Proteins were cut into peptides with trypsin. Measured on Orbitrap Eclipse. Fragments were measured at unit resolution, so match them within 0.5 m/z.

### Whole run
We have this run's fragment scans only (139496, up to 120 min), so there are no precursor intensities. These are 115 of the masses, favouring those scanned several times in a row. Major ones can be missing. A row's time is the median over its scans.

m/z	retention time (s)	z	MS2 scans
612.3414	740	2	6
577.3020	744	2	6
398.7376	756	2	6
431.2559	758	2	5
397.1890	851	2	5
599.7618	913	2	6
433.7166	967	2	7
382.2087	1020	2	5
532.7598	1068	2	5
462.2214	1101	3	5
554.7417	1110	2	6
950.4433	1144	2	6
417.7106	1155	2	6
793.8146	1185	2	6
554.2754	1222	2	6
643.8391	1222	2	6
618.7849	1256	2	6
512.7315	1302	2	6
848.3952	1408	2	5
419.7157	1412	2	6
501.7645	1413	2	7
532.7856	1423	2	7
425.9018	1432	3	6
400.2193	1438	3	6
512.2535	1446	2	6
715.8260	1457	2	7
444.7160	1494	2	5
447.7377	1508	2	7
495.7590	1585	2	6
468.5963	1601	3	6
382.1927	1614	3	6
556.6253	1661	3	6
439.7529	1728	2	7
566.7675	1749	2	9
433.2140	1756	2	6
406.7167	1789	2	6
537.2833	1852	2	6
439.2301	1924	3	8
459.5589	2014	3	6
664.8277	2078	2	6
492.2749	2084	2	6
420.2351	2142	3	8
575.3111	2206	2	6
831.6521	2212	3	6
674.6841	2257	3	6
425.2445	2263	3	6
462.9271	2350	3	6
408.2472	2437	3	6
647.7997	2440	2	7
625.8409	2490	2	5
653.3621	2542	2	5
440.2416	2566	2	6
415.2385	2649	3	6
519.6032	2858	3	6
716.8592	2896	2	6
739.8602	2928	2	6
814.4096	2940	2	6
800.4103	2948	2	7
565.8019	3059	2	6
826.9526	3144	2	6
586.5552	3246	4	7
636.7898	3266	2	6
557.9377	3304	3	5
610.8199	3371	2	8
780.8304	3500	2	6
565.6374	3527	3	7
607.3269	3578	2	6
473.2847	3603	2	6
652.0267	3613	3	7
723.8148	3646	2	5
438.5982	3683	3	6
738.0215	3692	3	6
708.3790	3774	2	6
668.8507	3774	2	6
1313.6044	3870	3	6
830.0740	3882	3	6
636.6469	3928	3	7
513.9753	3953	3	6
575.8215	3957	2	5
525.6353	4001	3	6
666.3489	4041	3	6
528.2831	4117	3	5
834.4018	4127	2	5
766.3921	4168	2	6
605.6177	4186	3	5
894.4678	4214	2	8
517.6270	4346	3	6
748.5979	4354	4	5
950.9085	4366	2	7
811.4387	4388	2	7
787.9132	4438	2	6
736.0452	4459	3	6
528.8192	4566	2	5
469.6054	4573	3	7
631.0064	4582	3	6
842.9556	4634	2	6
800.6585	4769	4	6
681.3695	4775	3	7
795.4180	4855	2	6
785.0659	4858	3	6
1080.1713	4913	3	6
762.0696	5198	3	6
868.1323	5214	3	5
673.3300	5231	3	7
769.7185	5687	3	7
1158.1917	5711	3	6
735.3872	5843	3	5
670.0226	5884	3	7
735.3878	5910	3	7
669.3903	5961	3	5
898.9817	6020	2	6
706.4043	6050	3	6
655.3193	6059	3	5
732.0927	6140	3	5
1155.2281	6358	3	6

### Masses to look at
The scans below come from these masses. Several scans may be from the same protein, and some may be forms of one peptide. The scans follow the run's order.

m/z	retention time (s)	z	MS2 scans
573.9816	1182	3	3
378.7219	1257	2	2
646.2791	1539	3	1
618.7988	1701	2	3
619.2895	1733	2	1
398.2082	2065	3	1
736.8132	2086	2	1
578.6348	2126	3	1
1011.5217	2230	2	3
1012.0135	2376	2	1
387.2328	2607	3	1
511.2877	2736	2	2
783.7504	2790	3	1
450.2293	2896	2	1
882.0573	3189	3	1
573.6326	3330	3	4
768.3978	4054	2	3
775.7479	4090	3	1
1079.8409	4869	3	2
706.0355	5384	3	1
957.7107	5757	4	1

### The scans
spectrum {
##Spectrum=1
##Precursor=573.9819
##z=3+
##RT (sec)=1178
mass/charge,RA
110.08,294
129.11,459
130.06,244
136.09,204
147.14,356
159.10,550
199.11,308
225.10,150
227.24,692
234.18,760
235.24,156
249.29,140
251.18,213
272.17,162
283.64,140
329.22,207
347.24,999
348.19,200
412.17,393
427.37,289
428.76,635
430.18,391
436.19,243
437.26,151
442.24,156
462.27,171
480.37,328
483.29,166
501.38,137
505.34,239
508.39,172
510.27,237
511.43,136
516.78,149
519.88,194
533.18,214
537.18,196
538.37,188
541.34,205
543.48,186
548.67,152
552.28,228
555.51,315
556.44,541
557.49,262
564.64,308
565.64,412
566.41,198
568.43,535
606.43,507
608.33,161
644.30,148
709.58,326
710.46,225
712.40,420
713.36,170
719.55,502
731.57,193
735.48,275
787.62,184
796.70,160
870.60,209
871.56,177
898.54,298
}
Best match: RNPDTQWITKPVHK (good)
Peak annotations: 147.14: y1+ +K, 480.37: y4+ +PVH, 608.33: y5+ +K, 709.58: y6+ +T, 412.17: y7++ +I, 483.29: b4+, 712.40: b6+ +TQ, 898.54: b7+ +W, 787.62: b13++, 129.11: a1+ or y1-H2O+, 110.08: imm. H, 159.10: imm. W, 713.36: b6+ isotope

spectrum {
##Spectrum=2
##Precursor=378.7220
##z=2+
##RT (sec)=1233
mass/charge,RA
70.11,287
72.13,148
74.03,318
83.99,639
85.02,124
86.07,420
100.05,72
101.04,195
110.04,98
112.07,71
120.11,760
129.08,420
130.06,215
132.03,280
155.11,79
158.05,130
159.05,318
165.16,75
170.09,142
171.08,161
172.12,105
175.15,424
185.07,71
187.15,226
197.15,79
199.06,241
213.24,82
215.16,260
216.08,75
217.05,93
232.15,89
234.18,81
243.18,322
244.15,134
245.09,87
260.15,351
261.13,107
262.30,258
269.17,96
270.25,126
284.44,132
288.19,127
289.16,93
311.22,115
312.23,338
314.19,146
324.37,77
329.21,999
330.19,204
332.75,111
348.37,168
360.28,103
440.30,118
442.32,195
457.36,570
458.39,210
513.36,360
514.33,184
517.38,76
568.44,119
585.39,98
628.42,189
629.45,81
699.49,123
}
Best match: QGGAKAPK (speculative)
Peak annotations: 628.42: y7+, 243.18: b3+ +QGG, 314.19: b4+ +A, 442.32: b5+ +K, 513.36: b6+ +A, 129.08: y1-H2O+, 101.04: a1+, 158.05: a2+, 215.16: a3+, 70.11: imm. P, 629.45: y7+ isotope

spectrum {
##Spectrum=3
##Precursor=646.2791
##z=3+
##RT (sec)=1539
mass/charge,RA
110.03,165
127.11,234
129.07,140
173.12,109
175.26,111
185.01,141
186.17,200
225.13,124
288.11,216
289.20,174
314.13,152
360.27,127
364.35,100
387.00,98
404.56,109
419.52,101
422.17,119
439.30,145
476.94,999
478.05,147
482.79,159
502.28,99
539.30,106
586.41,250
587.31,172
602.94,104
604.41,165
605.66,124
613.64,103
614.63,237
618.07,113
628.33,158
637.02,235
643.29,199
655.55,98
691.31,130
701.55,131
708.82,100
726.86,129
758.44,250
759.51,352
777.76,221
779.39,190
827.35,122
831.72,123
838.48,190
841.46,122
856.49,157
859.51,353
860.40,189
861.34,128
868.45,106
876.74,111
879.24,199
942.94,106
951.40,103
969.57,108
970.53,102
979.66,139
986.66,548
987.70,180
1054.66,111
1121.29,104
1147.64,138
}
Best match: MGDDRPFVC[Carbamidomethyl]NAPGC[Carbamidomethyl]GQR (tentative)
Peak annotations: 175.26: y1+ +R, 360.27: y3+ +GQ, 859.51: y8+, 759.51: y13++, 602.94: y16+++ +GDD, 288.11: b5++, 860.40: y8+ isotope

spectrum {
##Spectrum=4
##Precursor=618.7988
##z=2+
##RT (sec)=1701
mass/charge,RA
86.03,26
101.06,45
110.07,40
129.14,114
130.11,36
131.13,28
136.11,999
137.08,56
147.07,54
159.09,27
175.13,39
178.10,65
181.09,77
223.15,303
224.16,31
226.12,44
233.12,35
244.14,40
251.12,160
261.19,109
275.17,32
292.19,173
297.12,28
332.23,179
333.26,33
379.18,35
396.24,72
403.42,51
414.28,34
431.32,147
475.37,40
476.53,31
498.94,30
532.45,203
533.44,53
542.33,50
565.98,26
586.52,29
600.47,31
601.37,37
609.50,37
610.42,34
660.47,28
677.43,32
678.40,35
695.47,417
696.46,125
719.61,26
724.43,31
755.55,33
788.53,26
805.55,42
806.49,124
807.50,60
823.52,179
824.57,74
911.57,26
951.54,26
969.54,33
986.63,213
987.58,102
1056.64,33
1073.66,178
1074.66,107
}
Best match: YSYQYTVANK (firm)
Peak annotations: 147.07: y1+ +K, 261.19: y2+ +N, 332.23: y3+ +A, 431.32: y4+ +V, 532.45: y5+ +T, 695.47: y6+ +Y, 823.52: y7+ +Q, 986.63: y8+ +Y, 1073.66: y9+ +S, 251.12: b2+ +YS, 542.33: b4+ +YQ, 806.49: b6+ +YT, 129.14: y1-H2O+, 244.14: y2-NH3+, 678.40: y6-NH3+, 805.55: y7-H2O+, 969.54: y8-NH3+, 1056.64: y9-NH3+, 233.12: b2-H2O+, 396.24: b3-H2O+, 788.53: b6-H2O+, 223.15: a2+, 533.44: y5+ isotope, 696.46: y6+ isotope, 807.50: b6+ isotope, 824.57: y7+ isotope, 987.58: y8+ isotope, 1074.66: y9+ isotope

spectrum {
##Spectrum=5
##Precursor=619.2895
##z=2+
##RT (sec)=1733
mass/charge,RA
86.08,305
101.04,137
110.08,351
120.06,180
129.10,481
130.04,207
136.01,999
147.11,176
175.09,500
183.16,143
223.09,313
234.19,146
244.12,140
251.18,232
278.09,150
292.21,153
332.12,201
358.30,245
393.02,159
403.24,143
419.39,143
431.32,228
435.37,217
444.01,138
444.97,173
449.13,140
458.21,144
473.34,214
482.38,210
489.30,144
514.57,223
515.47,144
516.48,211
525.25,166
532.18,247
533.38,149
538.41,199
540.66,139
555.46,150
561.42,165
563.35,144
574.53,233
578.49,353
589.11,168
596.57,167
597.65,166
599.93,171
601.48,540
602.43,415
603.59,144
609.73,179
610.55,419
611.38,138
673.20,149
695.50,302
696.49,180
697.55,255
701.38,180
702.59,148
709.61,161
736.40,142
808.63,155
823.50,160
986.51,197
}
Relative to scan 4, the neutral mass is about 0.98 Da heavier. Recurring here: scan 4's b2+, y1+, y3+, y4+, y5+ and y6+.
Best match: YSYQ[Deamidated]YTVANK (tentative) / YSYQYTVANK via the M+1 peak (speculative)
Peak annotations (first sequence): 147.11: y1+ +K, 332.12: y3+ +AN, 431.32: y4+ +V, 532.18: y5+ +T, 695.50: y6+ +Y, 251.18: b2+ +YS, 129.10: y1-H2O+, 244.12: y2-NH3+, 525.25: b4-H2O+, 223.09: a2+, 610.55: p-H2O++, 696.49: y6+ isotope

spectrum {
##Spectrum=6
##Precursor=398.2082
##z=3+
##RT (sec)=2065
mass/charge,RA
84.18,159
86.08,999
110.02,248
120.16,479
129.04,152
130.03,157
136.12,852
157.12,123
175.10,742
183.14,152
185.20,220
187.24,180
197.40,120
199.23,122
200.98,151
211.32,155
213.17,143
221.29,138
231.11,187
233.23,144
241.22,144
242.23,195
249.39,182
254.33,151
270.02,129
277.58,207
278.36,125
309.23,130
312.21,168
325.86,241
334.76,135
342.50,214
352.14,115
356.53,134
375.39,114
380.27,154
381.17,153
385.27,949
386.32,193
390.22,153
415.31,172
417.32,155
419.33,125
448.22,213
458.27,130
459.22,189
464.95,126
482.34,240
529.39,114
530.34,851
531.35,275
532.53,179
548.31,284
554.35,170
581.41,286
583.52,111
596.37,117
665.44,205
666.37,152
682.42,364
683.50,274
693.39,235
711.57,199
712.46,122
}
Best match: EFRDYPPLR (good)
Peak annotations: 175.10: y1+ +R, 385.27: y3+ +PL, 482.34: y4+ +P, 548.31: b4+, 157.12: y1-H2O+, 86.08: imm. L/I, 120.16: imm. F, 136.12: imm. Y, 386.32: y3+ isotope

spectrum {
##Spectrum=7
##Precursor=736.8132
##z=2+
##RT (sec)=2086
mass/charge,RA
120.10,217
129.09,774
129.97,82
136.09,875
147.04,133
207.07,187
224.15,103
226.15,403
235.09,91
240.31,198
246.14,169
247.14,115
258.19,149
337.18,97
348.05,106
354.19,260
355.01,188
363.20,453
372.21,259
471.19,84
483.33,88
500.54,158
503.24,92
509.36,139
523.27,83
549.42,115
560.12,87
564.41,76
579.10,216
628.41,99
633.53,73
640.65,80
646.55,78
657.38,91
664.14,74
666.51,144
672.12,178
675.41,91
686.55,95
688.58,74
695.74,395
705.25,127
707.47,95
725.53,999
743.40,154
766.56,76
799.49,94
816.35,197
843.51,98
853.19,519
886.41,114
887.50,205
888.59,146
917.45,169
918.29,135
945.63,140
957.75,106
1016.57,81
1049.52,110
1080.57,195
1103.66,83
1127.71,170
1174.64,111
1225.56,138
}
Best match: FSGTYTC[Carbamidomethyl]M[Oxidation]NTFK (firm)
Peak annotations: 147.04: y1+ +K, 509.36: y4+ +NTF, 816.35: y6+ +C[Carbamidomethyl]M[Oxidation], 917.45: y7+ +T, 1080.57: y8+ +Y, 235.09: b2+ +FS, 657.38: b6+, 129.09: y1-H2O+, 207.07: a2+, 799.49: b7-H2O+ or y6-NH3+, 136.09: imm. Y

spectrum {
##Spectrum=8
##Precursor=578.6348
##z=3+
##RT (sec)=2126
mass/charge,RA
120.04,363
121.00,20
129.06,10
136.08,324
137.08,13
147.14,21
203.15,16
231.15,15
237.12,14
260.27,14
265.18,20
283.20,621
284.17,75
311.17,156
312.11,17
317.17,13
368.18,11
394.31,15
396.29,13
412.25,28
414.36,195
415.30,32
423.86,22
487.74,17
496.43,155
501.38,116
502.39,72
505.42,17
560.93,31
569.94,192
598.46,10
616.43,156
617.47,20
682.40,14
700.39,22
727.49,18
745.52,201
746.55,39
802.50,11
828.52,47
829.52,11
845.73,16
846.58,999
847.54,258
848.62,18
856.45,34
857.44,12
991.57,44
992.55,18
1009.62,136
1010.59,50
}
Best match: EPSTSDLGTTDVQKKK (fair)
Peak annotations: 147.14: y1+ +K, 745.52: y6+, 846.58: y7+ +T, 423.86: y7++, 828.52: y7-H2O+, 746.55: y6+ isotope, 829.52: y7-H2O+ isotope, 847.54: y7+ isotope

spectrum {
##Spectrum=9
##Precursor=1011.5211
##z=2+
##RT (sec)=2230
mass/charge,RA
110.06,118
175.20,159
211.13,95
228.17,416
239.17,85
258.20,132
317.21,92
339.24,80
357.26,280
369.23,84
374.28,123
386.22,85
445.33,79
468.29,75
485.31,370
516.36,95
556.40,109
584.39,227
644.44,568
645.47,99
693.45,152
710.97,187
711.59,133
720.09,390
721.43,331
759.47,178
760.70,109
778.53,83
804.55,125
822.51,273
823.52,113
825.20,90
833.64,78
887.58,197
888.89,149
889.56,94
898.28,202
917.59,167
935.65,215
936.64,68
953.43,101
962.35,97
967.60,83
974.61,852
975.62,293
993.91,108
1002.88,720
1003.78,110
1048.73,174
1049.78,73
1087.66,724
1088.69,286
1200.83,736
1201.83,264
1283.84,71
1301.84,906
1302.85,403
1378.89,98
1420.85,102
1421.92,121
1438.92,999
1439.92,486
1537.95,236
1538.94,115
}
Best match: VQEQVHTLLSQDQAQAAR (firm)
Peak annotations: 175.20: y1+ +R, 317.21: y3+ +AA, 445.33: y4+ +Q, 516.36: y5+ +A, 644.44: y6+ +Q, 759.47: y7+ +D, 887.58: y8+ +Q, 974.61: y9+ +S, 1087.66: y10+ +L, 1200.83: y11+ +L, 1301.84: y12+ +T, 1438.92: y13+ +H, 720.09: y13++, 1537.95: y14+ +V, 833.64: y15++ +Q, 898.28: y16++ +E, 962.35: y17++ +Q, 228.17: b2+ +VQ, 357.26: b3+ +E, 485.31: b4+ +Q, 584.39: b5+ +V, 721.43: b6+ +H, 822.51: b7+ +T, 935.65: b8+ +L, 1048.73: b9+ +L, 1378.89: b12+ +SQD, 1283.84: y12-H2O+, 1420.85: y13-H2O+, 710.97: y13-H2O++, 211.13: b2-NH3+, 339.24: b3-H2O+, 468.29: b4-NH3+, 804.55: b7-H2O+, 917.59: b8-H2O+, 556.40: a5+, 693.45: a6+, 1002.88: p-H2O++, 110.06: imm. H, 645.47: y6+ isotope, 823.52: b7+ isotope, 936.64: b8+ isotope, 975.62: y9+ isotope, 1049.78: b9+ isotope, 1088.69: y10+ isotope, 1201.83: y11+ isotope, 1302.85: y12+ isotope, 1439.92: y13+ isotope, 1538.94: y14+ isotope

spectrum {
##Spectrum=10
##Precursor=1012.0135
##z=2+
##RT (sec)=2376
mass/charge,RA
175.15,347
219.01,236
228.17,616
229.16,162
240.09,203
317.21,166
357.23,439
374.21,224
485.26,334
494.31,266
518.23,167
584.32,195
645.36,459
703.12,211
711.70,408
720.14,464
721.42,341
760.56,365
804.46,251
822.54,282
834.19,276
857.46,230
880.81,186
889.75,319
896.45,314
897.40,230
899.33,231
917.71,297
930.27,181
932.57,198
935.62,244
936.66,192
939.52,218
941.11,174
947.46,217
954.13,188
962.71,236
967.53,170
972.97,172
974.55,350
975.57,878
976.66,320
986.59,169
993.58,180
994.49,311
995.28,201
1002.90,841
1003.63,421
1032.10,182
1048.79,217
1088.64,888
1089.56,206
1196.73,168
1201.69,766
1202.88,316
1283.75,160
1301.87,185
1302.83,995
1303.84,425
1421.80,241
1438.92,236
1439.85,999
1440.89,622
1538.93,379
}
Compared with scan 9, this peptide measures about 0.98 Da heavier. The peaks in common include that scan's b5+, b6+, b7+, b8+, b9+, y1+, y3+ and y17++.
Best match: VQEQVHTLLSQDQAQ[Deamidated]AAR (fair) / VQEQVHTLLSQDQ[Deamidated]AQAAR (speculative)
Peak annotations (first sequence): 175.15: y1+ +R, 317.21: y3+ +AA, 645.36: y6+ +QAQ[Deamidated], 760.56: y7+ +D, 975.57: y9+ +SQ, 1088.64: y10+ +L, 1201.69: y11+ +L, 1302.83: y12+ +T, 1439.85: y13+ +H, 1538.93: y14+ +V, 834.19: y15++ +Q, 962.71: y17++ +QE, 228.17: b2+ +VQ, 357.23: b3+ +E, 485.26: b4+ +Q, 584.32: b5+ +V, 721.42: b6+ +H, 822.54: b7+ +T, 935.62: b8+ +L, 1048.79: b9+ +L, 1421.80: y13-H2O+, 804.46: b7-H2O+, 889.75: b16++ or y16-H2O++, 1002.90: p-H2O++, 976.66: y9+ isotope, 1089.56: y10+ isotope, 1202.88: y11+ isotope, 1303.84: y12+ isotope, 1440.89: y13+ isotope

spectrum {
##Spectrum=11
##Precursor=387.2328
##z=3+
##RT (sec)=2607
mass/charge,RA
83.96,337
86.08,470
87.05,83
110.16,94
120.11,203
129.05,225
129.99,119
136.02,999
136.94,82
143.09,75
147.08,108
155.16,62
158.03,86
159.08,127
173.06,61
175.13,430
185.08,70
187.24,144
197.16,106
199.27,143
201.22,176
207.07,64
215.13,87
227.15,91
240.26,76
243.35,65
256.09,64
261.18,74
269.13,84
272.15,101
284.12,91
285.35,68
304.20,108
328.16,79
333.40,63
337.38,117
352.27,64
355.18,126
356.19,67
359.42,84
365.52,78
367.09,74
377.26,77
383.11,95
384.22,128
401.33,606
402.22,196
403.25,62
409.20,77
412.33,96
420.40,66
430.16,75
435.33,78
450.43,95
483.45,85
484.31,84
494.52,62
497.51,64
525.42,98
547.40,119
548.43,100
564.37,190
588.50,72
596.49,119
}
Best match: KLLGLAYPER (firm)
Peak annotations: 175.13: y1+ +R, 304.20: y2+ +E, 401.33: y3+ +P, 201.22: y3++, 564.37: y4+ +Y, 412.33: b4+, 525.42: b5+ +L, 596.49: b6+ +A, 384.22: y3-NH3+, 86.08: imm. L/I, 136.02: imm. Y, 402.22: y3+ isotope

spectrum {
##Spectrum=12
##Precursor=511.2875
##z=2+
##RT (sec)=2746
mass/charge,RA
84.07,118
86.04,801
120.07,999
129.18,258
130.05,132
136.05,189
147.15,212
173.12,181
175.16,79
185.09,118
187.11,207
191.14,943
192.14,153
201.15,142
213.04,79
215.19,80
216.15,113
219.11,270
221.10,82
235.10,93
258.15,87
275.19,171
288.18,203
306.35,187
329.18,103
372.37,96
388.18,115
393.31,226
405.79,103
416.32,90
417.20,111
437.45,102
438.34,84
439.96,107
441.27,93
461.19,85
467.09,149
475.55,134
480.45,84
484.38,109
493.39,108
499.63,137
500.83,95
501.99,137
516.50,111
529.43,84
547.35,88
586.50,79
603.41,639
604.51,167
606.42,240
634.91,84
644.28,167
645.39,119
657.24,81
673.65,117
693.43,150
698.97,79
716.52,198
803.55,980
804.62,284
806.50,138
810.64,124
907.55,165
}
Best match: AFSISQLQK (firm)
Peak annotations: 147.15: y1+ +K, 275.19: y2+ +Q, 388.18: y3+ +L, 516.50: y4+ +Q, 603.41: y5+ +S, 716.52: y6+ +I, 803.55: y7+ +S, 219.11: b2+ +AF, 306.35: b3+ +S, 129.18: y1-H2O+, 258.15: y2-NH3+, 586.50: y5-NH3+, 201.15: b2-H2O+, 288.18: b3-H2O+, 191.14: a2+, 86.04: imm. L/I, 120.07: imm. F, 604.51: y5+ isotope, 804.62: y7+ isotope

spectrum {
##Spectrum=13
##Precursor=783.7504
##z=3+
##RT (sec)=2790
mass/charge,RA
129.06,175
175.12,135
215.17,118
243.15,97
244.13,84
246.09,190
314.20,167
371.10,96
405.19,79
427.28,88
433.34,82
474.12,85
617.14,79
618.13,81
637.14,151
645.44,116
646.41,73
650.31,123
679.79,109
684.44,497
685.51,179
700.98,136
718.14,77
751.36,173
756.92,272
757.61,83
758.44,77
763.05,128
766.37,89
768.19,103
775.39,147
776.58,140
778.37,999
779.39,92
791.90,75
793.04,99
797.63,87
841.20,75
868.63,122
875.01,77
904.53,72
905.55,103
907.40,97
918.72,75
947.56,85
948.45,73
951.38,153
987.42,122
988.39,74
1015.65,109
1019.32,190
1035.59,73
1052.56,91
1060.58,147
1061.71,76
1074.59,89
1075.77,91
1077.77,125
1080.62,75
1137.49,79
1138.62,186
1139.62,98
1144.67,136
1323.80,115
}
Best match: QALHSGQNQLKEM[Oxidation]AIPVLEAR (firm)
Peak annotations: 175.12: y1+ +R, 246.09: y2+ +A, 684.44: y6+, 797.63: y7+ +I, 868.63: y8+ +A, 1015.65: y9+ +M[Oxidation], 1144.67: y10+ +E, 637.14: y11++ +K, 757.61: y13++ +QL, 907.40: y16++ +GQN, 1019.32: y18++ +HS, 679.79: y18+++, 1075.77: y19++ +L, 1077.77: b10+, 1052.56: b19++, 433.34: b4-NH3+, 947.56: b9-NH3+, 685.51: y6+ isotope

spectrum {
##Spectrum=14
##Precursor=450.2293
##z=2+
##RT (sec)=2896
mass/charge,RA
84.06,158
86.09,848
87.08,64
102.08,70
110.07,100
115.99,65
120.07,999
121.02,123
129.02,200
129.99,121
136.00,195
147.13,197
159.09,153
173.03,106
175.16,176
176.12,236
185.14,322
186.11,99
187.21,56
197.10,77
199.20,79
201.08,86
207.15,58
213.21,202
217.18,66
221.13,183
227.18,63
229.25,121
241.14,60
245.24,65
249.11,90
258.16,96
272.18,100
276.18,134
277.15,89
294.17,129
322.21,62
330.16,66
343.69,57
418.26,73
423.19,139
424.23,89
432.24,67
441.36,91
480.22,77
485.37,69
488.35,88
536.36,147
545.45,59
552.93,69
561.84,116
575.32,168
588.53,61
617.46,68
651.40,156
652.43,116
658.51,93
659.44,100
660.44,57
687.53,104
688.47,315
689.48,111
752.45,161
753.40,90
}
Best match: FTDLFEK (fair) / FTDIFEK (speculative) / SELFFEK (speculative)
Peak annotations (first sequence): 147.13: y1+ +K, 276.18: y2+ +E, 423.19: y3+ +F, 536.36: y4+ +L, 651.40: y5+ +D, 752.45: y6+ +T, 249.11: b2+ +FT, 258.16: y2-H2O+, 221.13: a2+, 441.36: p-H2O++, 86.09: imm. L/I

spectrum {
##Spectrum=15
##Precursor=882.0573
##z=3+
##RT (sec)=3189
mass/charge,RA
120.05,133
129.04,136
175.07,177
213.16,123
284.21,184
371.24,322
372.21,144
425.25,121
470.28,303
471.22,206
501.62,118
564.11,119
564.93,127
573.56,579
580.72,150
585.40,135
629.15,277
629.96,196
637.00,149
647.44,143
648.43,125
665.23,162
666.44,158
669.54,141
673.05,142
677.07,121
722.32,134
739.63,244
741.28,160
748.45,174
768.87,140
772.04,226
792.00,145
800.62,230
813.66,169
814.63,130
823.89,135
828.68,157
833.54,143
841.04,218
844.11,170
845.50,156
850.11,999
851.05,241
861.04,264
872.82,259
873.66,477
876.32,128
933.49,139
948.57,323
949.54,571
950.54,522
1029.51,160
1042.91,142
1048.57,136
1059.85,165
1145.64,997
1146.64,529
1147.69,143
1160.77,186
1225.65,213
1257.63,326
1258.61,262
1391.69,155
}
Best match: ADEM[Oxidation]YDKC[Carbamidomethyl]IDLEPDNATTYVHK (good)
Peak annotations: 284.21: y2+ +HK, 647.44: y5+ +TYV, 748.45: y6+ +T, 933.49: y8+ +NA, 1048.57: y9+ +D, 1145.64: y10+ +P, 573.56: y10++, 741.28: b6+, 371.24: b6++, 1029.51: b8+ +KC[Carbamidomethyl], 1257.63: b10+ +ID, 833.54: b21+++, 677.07: b11-H2O++, 876.32: p-H2O+++, 1146.64: y10+ isotope, 1258.61: b10+ isotope

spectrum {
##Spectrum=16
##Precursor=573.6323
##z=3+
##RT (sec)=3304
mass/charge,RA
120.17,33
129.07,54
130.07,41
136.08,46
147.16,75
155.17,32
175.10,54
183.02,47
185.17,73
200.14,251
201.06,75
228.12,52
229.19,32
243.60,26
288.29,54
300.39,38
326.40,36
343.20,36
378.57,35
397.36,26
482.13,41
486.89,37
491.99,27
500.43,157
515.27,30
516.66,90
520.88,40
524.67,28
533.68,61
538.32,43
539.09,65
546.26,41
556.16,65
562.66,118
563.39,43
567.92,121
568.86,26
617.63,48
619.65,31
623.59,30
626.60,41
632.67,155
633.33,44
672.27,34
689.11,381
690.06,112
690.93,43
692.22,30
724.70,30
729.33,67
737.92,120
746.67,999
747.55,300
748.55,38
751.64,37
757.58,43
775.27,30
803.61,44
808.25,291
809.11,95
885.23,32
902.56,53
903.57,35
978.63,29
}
Best match: NLDIERPTYTNLNR (good)
Peak annotations: 175.10: y1+ +R, 978.63: y8+, 632.67: y10++ +ER, 689.11: y11++ +I, 746.67: y12++ +D, 228.12: b2+ +NL, 343.20: b3+ +D, 200.14: a2+, 136.08: imm. Y

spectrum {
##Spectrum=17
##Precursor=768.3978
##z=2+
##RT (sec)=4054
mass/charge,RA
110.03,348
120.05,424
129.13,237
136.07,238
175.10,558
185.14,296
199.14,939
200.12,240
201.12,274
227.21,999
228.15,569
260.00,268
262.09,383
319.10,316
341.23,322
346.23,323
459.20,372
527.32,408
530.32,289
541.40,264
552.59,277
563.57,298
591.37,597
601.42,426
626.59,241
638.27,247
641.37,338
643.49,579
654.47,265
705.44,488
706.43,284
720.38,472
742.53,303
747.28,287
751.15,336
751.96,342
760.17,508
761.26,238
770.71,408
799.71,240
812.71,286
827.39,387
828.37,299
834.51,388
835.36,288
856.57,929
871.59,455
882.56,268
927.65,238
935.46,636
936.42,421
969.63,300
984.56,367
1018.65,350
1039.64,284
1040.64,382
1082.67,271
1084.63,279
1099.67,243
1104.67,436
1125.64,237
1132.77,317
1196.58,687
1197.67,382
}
Best match: LIINFTENPAM[Oxidation]TR (firm)
Peak annotations: 175.10: y1+ +R, 591.37: y5+, 705.44: y6+ +N, 834.51: y7+ +E, 935.46: y8+ +T, 1082.67: y9+ +F, 1196.58: y10+ +N, 227.21: b2+ +LI, 601.42: b5+ +INF, 199.14: a2+, 120.05: imm. F, 706.43: y6+ isotope, 936.42: y8+ isotope, 1197.67: y10+ isotope

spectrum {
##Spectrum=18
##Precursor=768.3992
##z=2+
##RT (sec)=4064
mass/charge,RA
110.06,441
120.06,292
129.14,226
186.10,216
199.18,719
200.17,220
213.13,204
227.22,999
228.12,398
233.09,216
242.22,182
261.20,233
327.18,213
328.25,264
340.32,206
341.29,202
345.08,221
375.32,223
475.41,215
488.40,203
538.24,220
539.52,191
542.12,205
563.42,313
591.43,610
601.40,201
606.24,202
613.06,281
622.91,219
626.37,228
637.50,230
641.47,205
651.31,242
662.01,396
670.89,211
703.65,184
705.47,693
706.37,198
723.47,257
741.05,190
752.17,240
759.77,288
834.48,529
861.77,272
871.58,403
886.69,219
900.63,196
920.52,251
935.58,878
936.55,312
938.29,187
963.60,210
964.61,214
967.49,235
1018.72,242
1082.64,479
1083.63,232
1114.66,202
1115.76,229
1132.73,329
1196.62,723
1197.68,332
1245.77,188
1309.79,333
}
The same precursor as scan 17 and at about the same time. The peaks in common include that scan's b2+, b5+, y5+, y6+, y7+, y8+, y9+ and y10+.
Best match: LIINFTENPAM[Oxidation]TR (firm)
Peak annotations: 591.43: y5+, 705.47: y6+ +N, 834.48: y7+ +E, 935.58: y8+ +T, 1082.64: y9+ +F, 542.12: y9++, 1196.62: y10+ +N, 1309.79: y11+ +I, 227.22: b2+ +LI, 340.32: b3+ +I, 601.40: b5+ +NF, 199.18: a2+, 759.77: p-H2O++, 120.06: imm. F, 706.37: y6+ isotope, 936.55: y8+ isotope, 1083.63: y9+ isotope, 1197.68: y10+ isotope

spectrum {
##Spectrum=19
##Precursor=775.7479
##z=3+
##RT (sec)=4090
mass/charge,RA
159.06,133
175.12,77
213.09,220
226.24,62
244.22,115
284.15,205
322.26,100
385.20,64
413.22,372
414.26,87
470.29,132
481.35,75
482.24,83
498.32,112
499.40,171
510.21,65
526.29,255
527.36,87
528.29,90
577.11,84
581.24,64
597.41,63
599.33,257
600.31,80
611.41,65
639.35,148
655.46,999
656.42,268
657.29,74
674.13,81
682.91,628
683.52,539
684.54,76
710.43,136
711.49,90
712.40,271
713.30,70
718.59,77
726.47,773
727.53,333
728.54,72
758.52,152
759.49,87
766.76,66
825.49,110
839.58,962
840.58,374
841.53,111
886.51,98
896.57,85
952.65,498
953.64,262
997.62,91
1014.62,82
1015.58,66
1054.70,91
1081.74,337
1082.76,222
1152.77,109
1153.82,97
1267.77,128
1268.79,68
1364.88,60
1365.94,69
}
Best match: SPKPLLTGLM[Oxidation]WAQQGTTPGTPK (good)
Peak annotations: 244.22: y2+ +PK, 499.40: y5+ +PGT, 758.52: y8+ +GTT, 886.51: y9+ +Q, 1014.62: y10+ +Q, 766.76: y14++, 1054.70: b10+, 528.29: b10++, 226.24: y2-H2O+, 385.20: y4-NH3+, 481.35: y5-H2O+, 482.24: y5-NH3+, 159.06: imm. W, 759.49: y8+ isotope, 1015.58: y10+ isotope

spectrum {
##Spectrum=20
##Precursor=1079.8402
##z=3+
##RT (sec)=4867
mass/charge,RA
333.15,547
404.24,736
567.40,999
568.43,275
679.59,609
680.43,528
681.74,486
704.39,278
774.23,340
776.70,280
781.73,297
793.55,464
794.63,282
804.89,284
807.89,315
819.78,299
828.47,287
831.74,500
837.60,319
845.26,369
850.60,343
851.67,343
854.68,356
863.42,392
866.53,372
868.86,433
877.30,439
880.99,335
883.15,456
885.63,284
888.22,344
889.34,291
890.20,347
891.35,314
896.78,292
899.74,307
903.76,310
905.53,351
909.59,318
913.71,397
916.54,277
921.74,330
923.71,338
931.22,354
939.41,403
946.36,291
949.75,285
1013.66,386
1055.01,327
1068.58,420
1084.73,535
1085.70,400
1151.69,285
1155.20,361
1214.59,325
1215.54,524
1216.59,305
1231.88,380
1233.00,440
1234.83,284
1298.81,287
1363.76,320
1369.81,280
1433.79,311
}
Best match: KPVIAAVNGYAFGGGC[Carbamidomethyl]ELAM[Oxidation]M[Oxidation]C[Carbamidomethyl]DIIYAGEK (firm)
Peak annotations: 333.15: y3+ +GEK, 404.24: y4+ +A, 567.40: y5+ +Y, 680.43: y6+ +I, 1068.58: y9+ +C[Carbamidomethyl]DI, 1215.54: y10+ +M[Oxidation], 1433.79: y12+ +AM[Oxidation], 679.59: b7+, 850.60: b9+ +NG, 1013.66: b10+ +Y, 1084.73: b11+ +A, 1231.88: b12+ +F, 781.73: b16++, 793.55: y7+ or b8+, 568.43: y5+ isotope, 1216.59: y10+ isotope

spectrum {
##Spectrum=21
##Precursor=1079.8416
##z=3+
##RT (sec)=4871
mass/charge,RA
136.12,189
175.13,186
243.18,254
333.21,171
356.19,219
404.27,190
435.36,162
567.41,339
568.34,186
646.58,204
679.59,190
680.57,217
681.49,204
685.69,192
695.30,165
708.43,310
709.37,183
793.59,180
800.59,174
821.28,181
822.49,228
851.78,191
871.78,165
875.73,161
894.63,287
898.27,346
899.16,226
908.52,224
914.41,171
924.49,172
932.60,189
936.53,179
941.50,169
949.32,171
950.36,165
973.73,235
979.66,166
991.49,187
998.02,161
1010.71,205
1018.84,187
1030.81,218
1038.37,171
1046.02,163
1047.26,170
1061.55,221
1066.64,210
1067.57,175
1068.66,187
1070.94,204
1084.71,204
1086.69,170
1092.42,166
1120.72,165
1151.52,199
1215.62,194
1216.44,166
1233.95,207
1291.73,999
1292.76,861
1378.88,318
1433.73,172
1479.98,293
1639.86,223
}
Same precursor as scan 20 and at about the same time. The peaks in common include scan 20's b11+, y3+, y4+, y5+, y6+, y9+, y10+ and y12+.
Best match: KPVIAAVNGYAFGGGC[Carbamidomethyl]ELAM[Oxidation]M[Oxidation]C[Carbamidomethyl]DIIYAGEK (good)
Peak annotations: 333.21: y3+ +GEK, 404.27: y4+ +A, 567.41: y5+ +Y, 680.57: y6+ +I, 908.52: y8+ +DI, 1068.66: y9+ +C[Carbamidomethyl], 1215.62: y10+ +M[Oxidation], 1433.73: y12+ +AM[Oxidation], 679.59: b7+, 1084.71: b11+, 1066.64: b11-H2O+, 793.59: y7+ or b8+, 136.12: imm. Y, 1067.57: b11-H2O+ isotope, 1216.44: y10+ isotope

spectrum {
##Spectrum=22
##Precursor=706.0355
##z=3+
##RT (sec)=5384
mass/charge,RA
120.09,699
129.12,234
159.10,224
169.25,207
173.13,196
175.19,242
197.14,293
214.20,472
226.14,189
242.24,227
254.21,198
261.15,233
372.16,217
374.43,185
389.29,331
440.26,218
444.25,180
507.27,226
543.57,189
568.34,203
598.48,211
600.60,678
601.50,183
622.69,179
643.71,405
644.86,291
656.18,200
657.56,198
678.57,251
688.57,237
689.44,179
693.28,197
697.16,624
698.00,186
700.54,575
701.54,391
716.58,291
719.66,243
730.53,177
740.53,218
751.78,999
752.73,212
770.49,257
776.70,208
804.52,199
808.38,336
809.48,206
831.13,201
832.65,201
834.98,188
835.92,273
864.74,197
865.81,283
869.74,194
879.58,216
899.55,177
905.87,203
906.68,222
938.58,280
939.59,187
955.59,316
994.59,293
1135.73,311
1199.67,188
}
Best match: QLFLITNSPFSFVDKGM[Oxidation]R (firm)
Peak annotations: 175.19: y1+ +R, 507.27: y4+ +KGM[Oxidation], 254.21: y4++, 955.59: y8+, 1199.67: y10+ +PF, 600.60: y10++, 643.71: y11++ +S, 751.78: y13++ +TN, 808.38: y14++ +I, 864.74: y15++ +L, 994.59: y17++ +LF, 242.24: b2+ +QL, 389.29: b3+ +F, 716.58: b6+ +LIT, 869.74: b15++, 598.48: b5-NH3+, 899.55: b8-H2O+, 214.20: a2+, 120.09: imm. F

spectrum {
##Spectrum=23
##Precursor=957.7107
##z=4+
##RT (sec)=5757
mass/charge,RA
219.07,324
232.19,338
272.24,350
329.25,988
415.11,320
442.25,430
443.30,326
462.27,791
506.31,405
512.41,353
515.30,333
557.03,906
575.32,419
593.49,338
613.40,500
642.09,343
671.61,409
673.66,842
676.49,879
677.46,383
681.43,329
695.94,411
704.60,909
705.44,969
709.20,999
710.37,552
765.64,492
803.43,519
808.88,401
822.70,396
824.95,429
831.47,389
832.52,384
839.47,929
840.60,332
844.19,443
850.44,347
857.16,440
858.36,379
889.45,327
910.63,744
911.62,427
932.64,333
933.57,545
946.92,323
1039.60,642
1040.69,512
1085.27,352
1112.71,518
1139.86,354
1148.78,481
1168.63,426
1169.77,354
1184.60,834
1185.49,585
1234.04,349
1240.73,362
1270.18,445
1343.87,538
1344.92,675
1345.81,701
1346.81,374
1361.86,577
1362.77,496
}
Best match: AM[Oxidation]ASINERPVIFALSNPTAQAEC[Carbamidomethyl]TAEEAYTLTEGR (good)
Peak annotations: 232.19: y2+ +GR, 462.27: y4+ +TE, 575.32: y5+ +L, 676.49: y6+ +T, 839.47: y7+ +Y, 910.63: y8+ +A, 1039.60: y9+ +E, 1168.63: y10+ +E, 219.07: b2+ +AM[Oxidation], 889.45: b8+, 1345.81: b12+, 673.66: b12++, 709.20: b13++ +A, 765.64: b14++ +L, 272.24: b3-H2O+, 677.46: y6+ isotope, 840.60: y7+ isotope, 911.62: y8+ isotope, 1040.69: y9+ isotope, 1169.77: y10+ isotope, 1346.81: b12+ isotope

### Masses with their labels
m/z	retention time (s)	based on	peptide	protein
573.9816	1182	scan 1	RNPDTQWITKPVHK	-
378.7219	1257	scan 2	QGGAKAPK (only a guess)	-
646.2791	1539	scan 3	MGDDRPFVC[Carbamidomethyl]NAPGC[Carbamidomethyl]GQR (only a guess)	-
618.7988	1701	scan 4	YSYQYTVANK	-
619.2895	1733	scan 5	YSYQ[Deamidated]YTVANK (uncertain)	-
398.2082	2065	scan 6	EFRDYPPLR	-
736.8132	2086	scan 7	FSGTYTC[Carbamidomethyl]M[Oxidation]NTFK	-
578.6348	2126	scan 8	EPSTSDLGTTDVQKKK (uncertain)	-
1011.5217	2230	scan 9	VQEQVHTLLSQDQAQAAR	-
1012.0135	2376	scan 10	VQEQVHTLLSQDQAQ[Deamidated]AAR (site uncertain)	-
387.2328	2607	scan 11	KLLGLAYPER	-
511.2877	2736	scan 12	AFSISQLQK	-
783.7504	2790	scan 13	QALHSGQNQLKEM[Oxidation]AIPVLEAR	-
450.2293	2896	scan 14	FTDLFEK (I or L uncertain)	-
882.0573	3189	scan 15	ADEM[Oxidation]YDKC[Carbamidomethyl]IDLEPDNATTYVHK	-
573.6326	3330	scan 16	NLDIERPTYTNLNR	Tubulin alpha chain (P10873)
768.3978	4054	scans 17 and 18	LIINFTENPAM[Oxidation]TR	-
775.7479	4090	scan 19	SPKPLLTGLM[Oxidation]WAQQGTTPGTPK	-
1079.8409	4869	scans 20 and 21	KPVIAAVNGYAFGGGC[Carbamidomethyl]ELAM[Oxidation]M[Oxidation]C[Carbamidomethyl]DIIYAGEK	-
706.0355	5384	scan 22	QLFLITNSPFSFVDKGM[Oxidation]R	-
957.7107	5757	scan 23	AM[Oxidation]ASINERPVIFALSNPTAQAEC[Carbamidomethyl]TAEEAYTLTEGR	-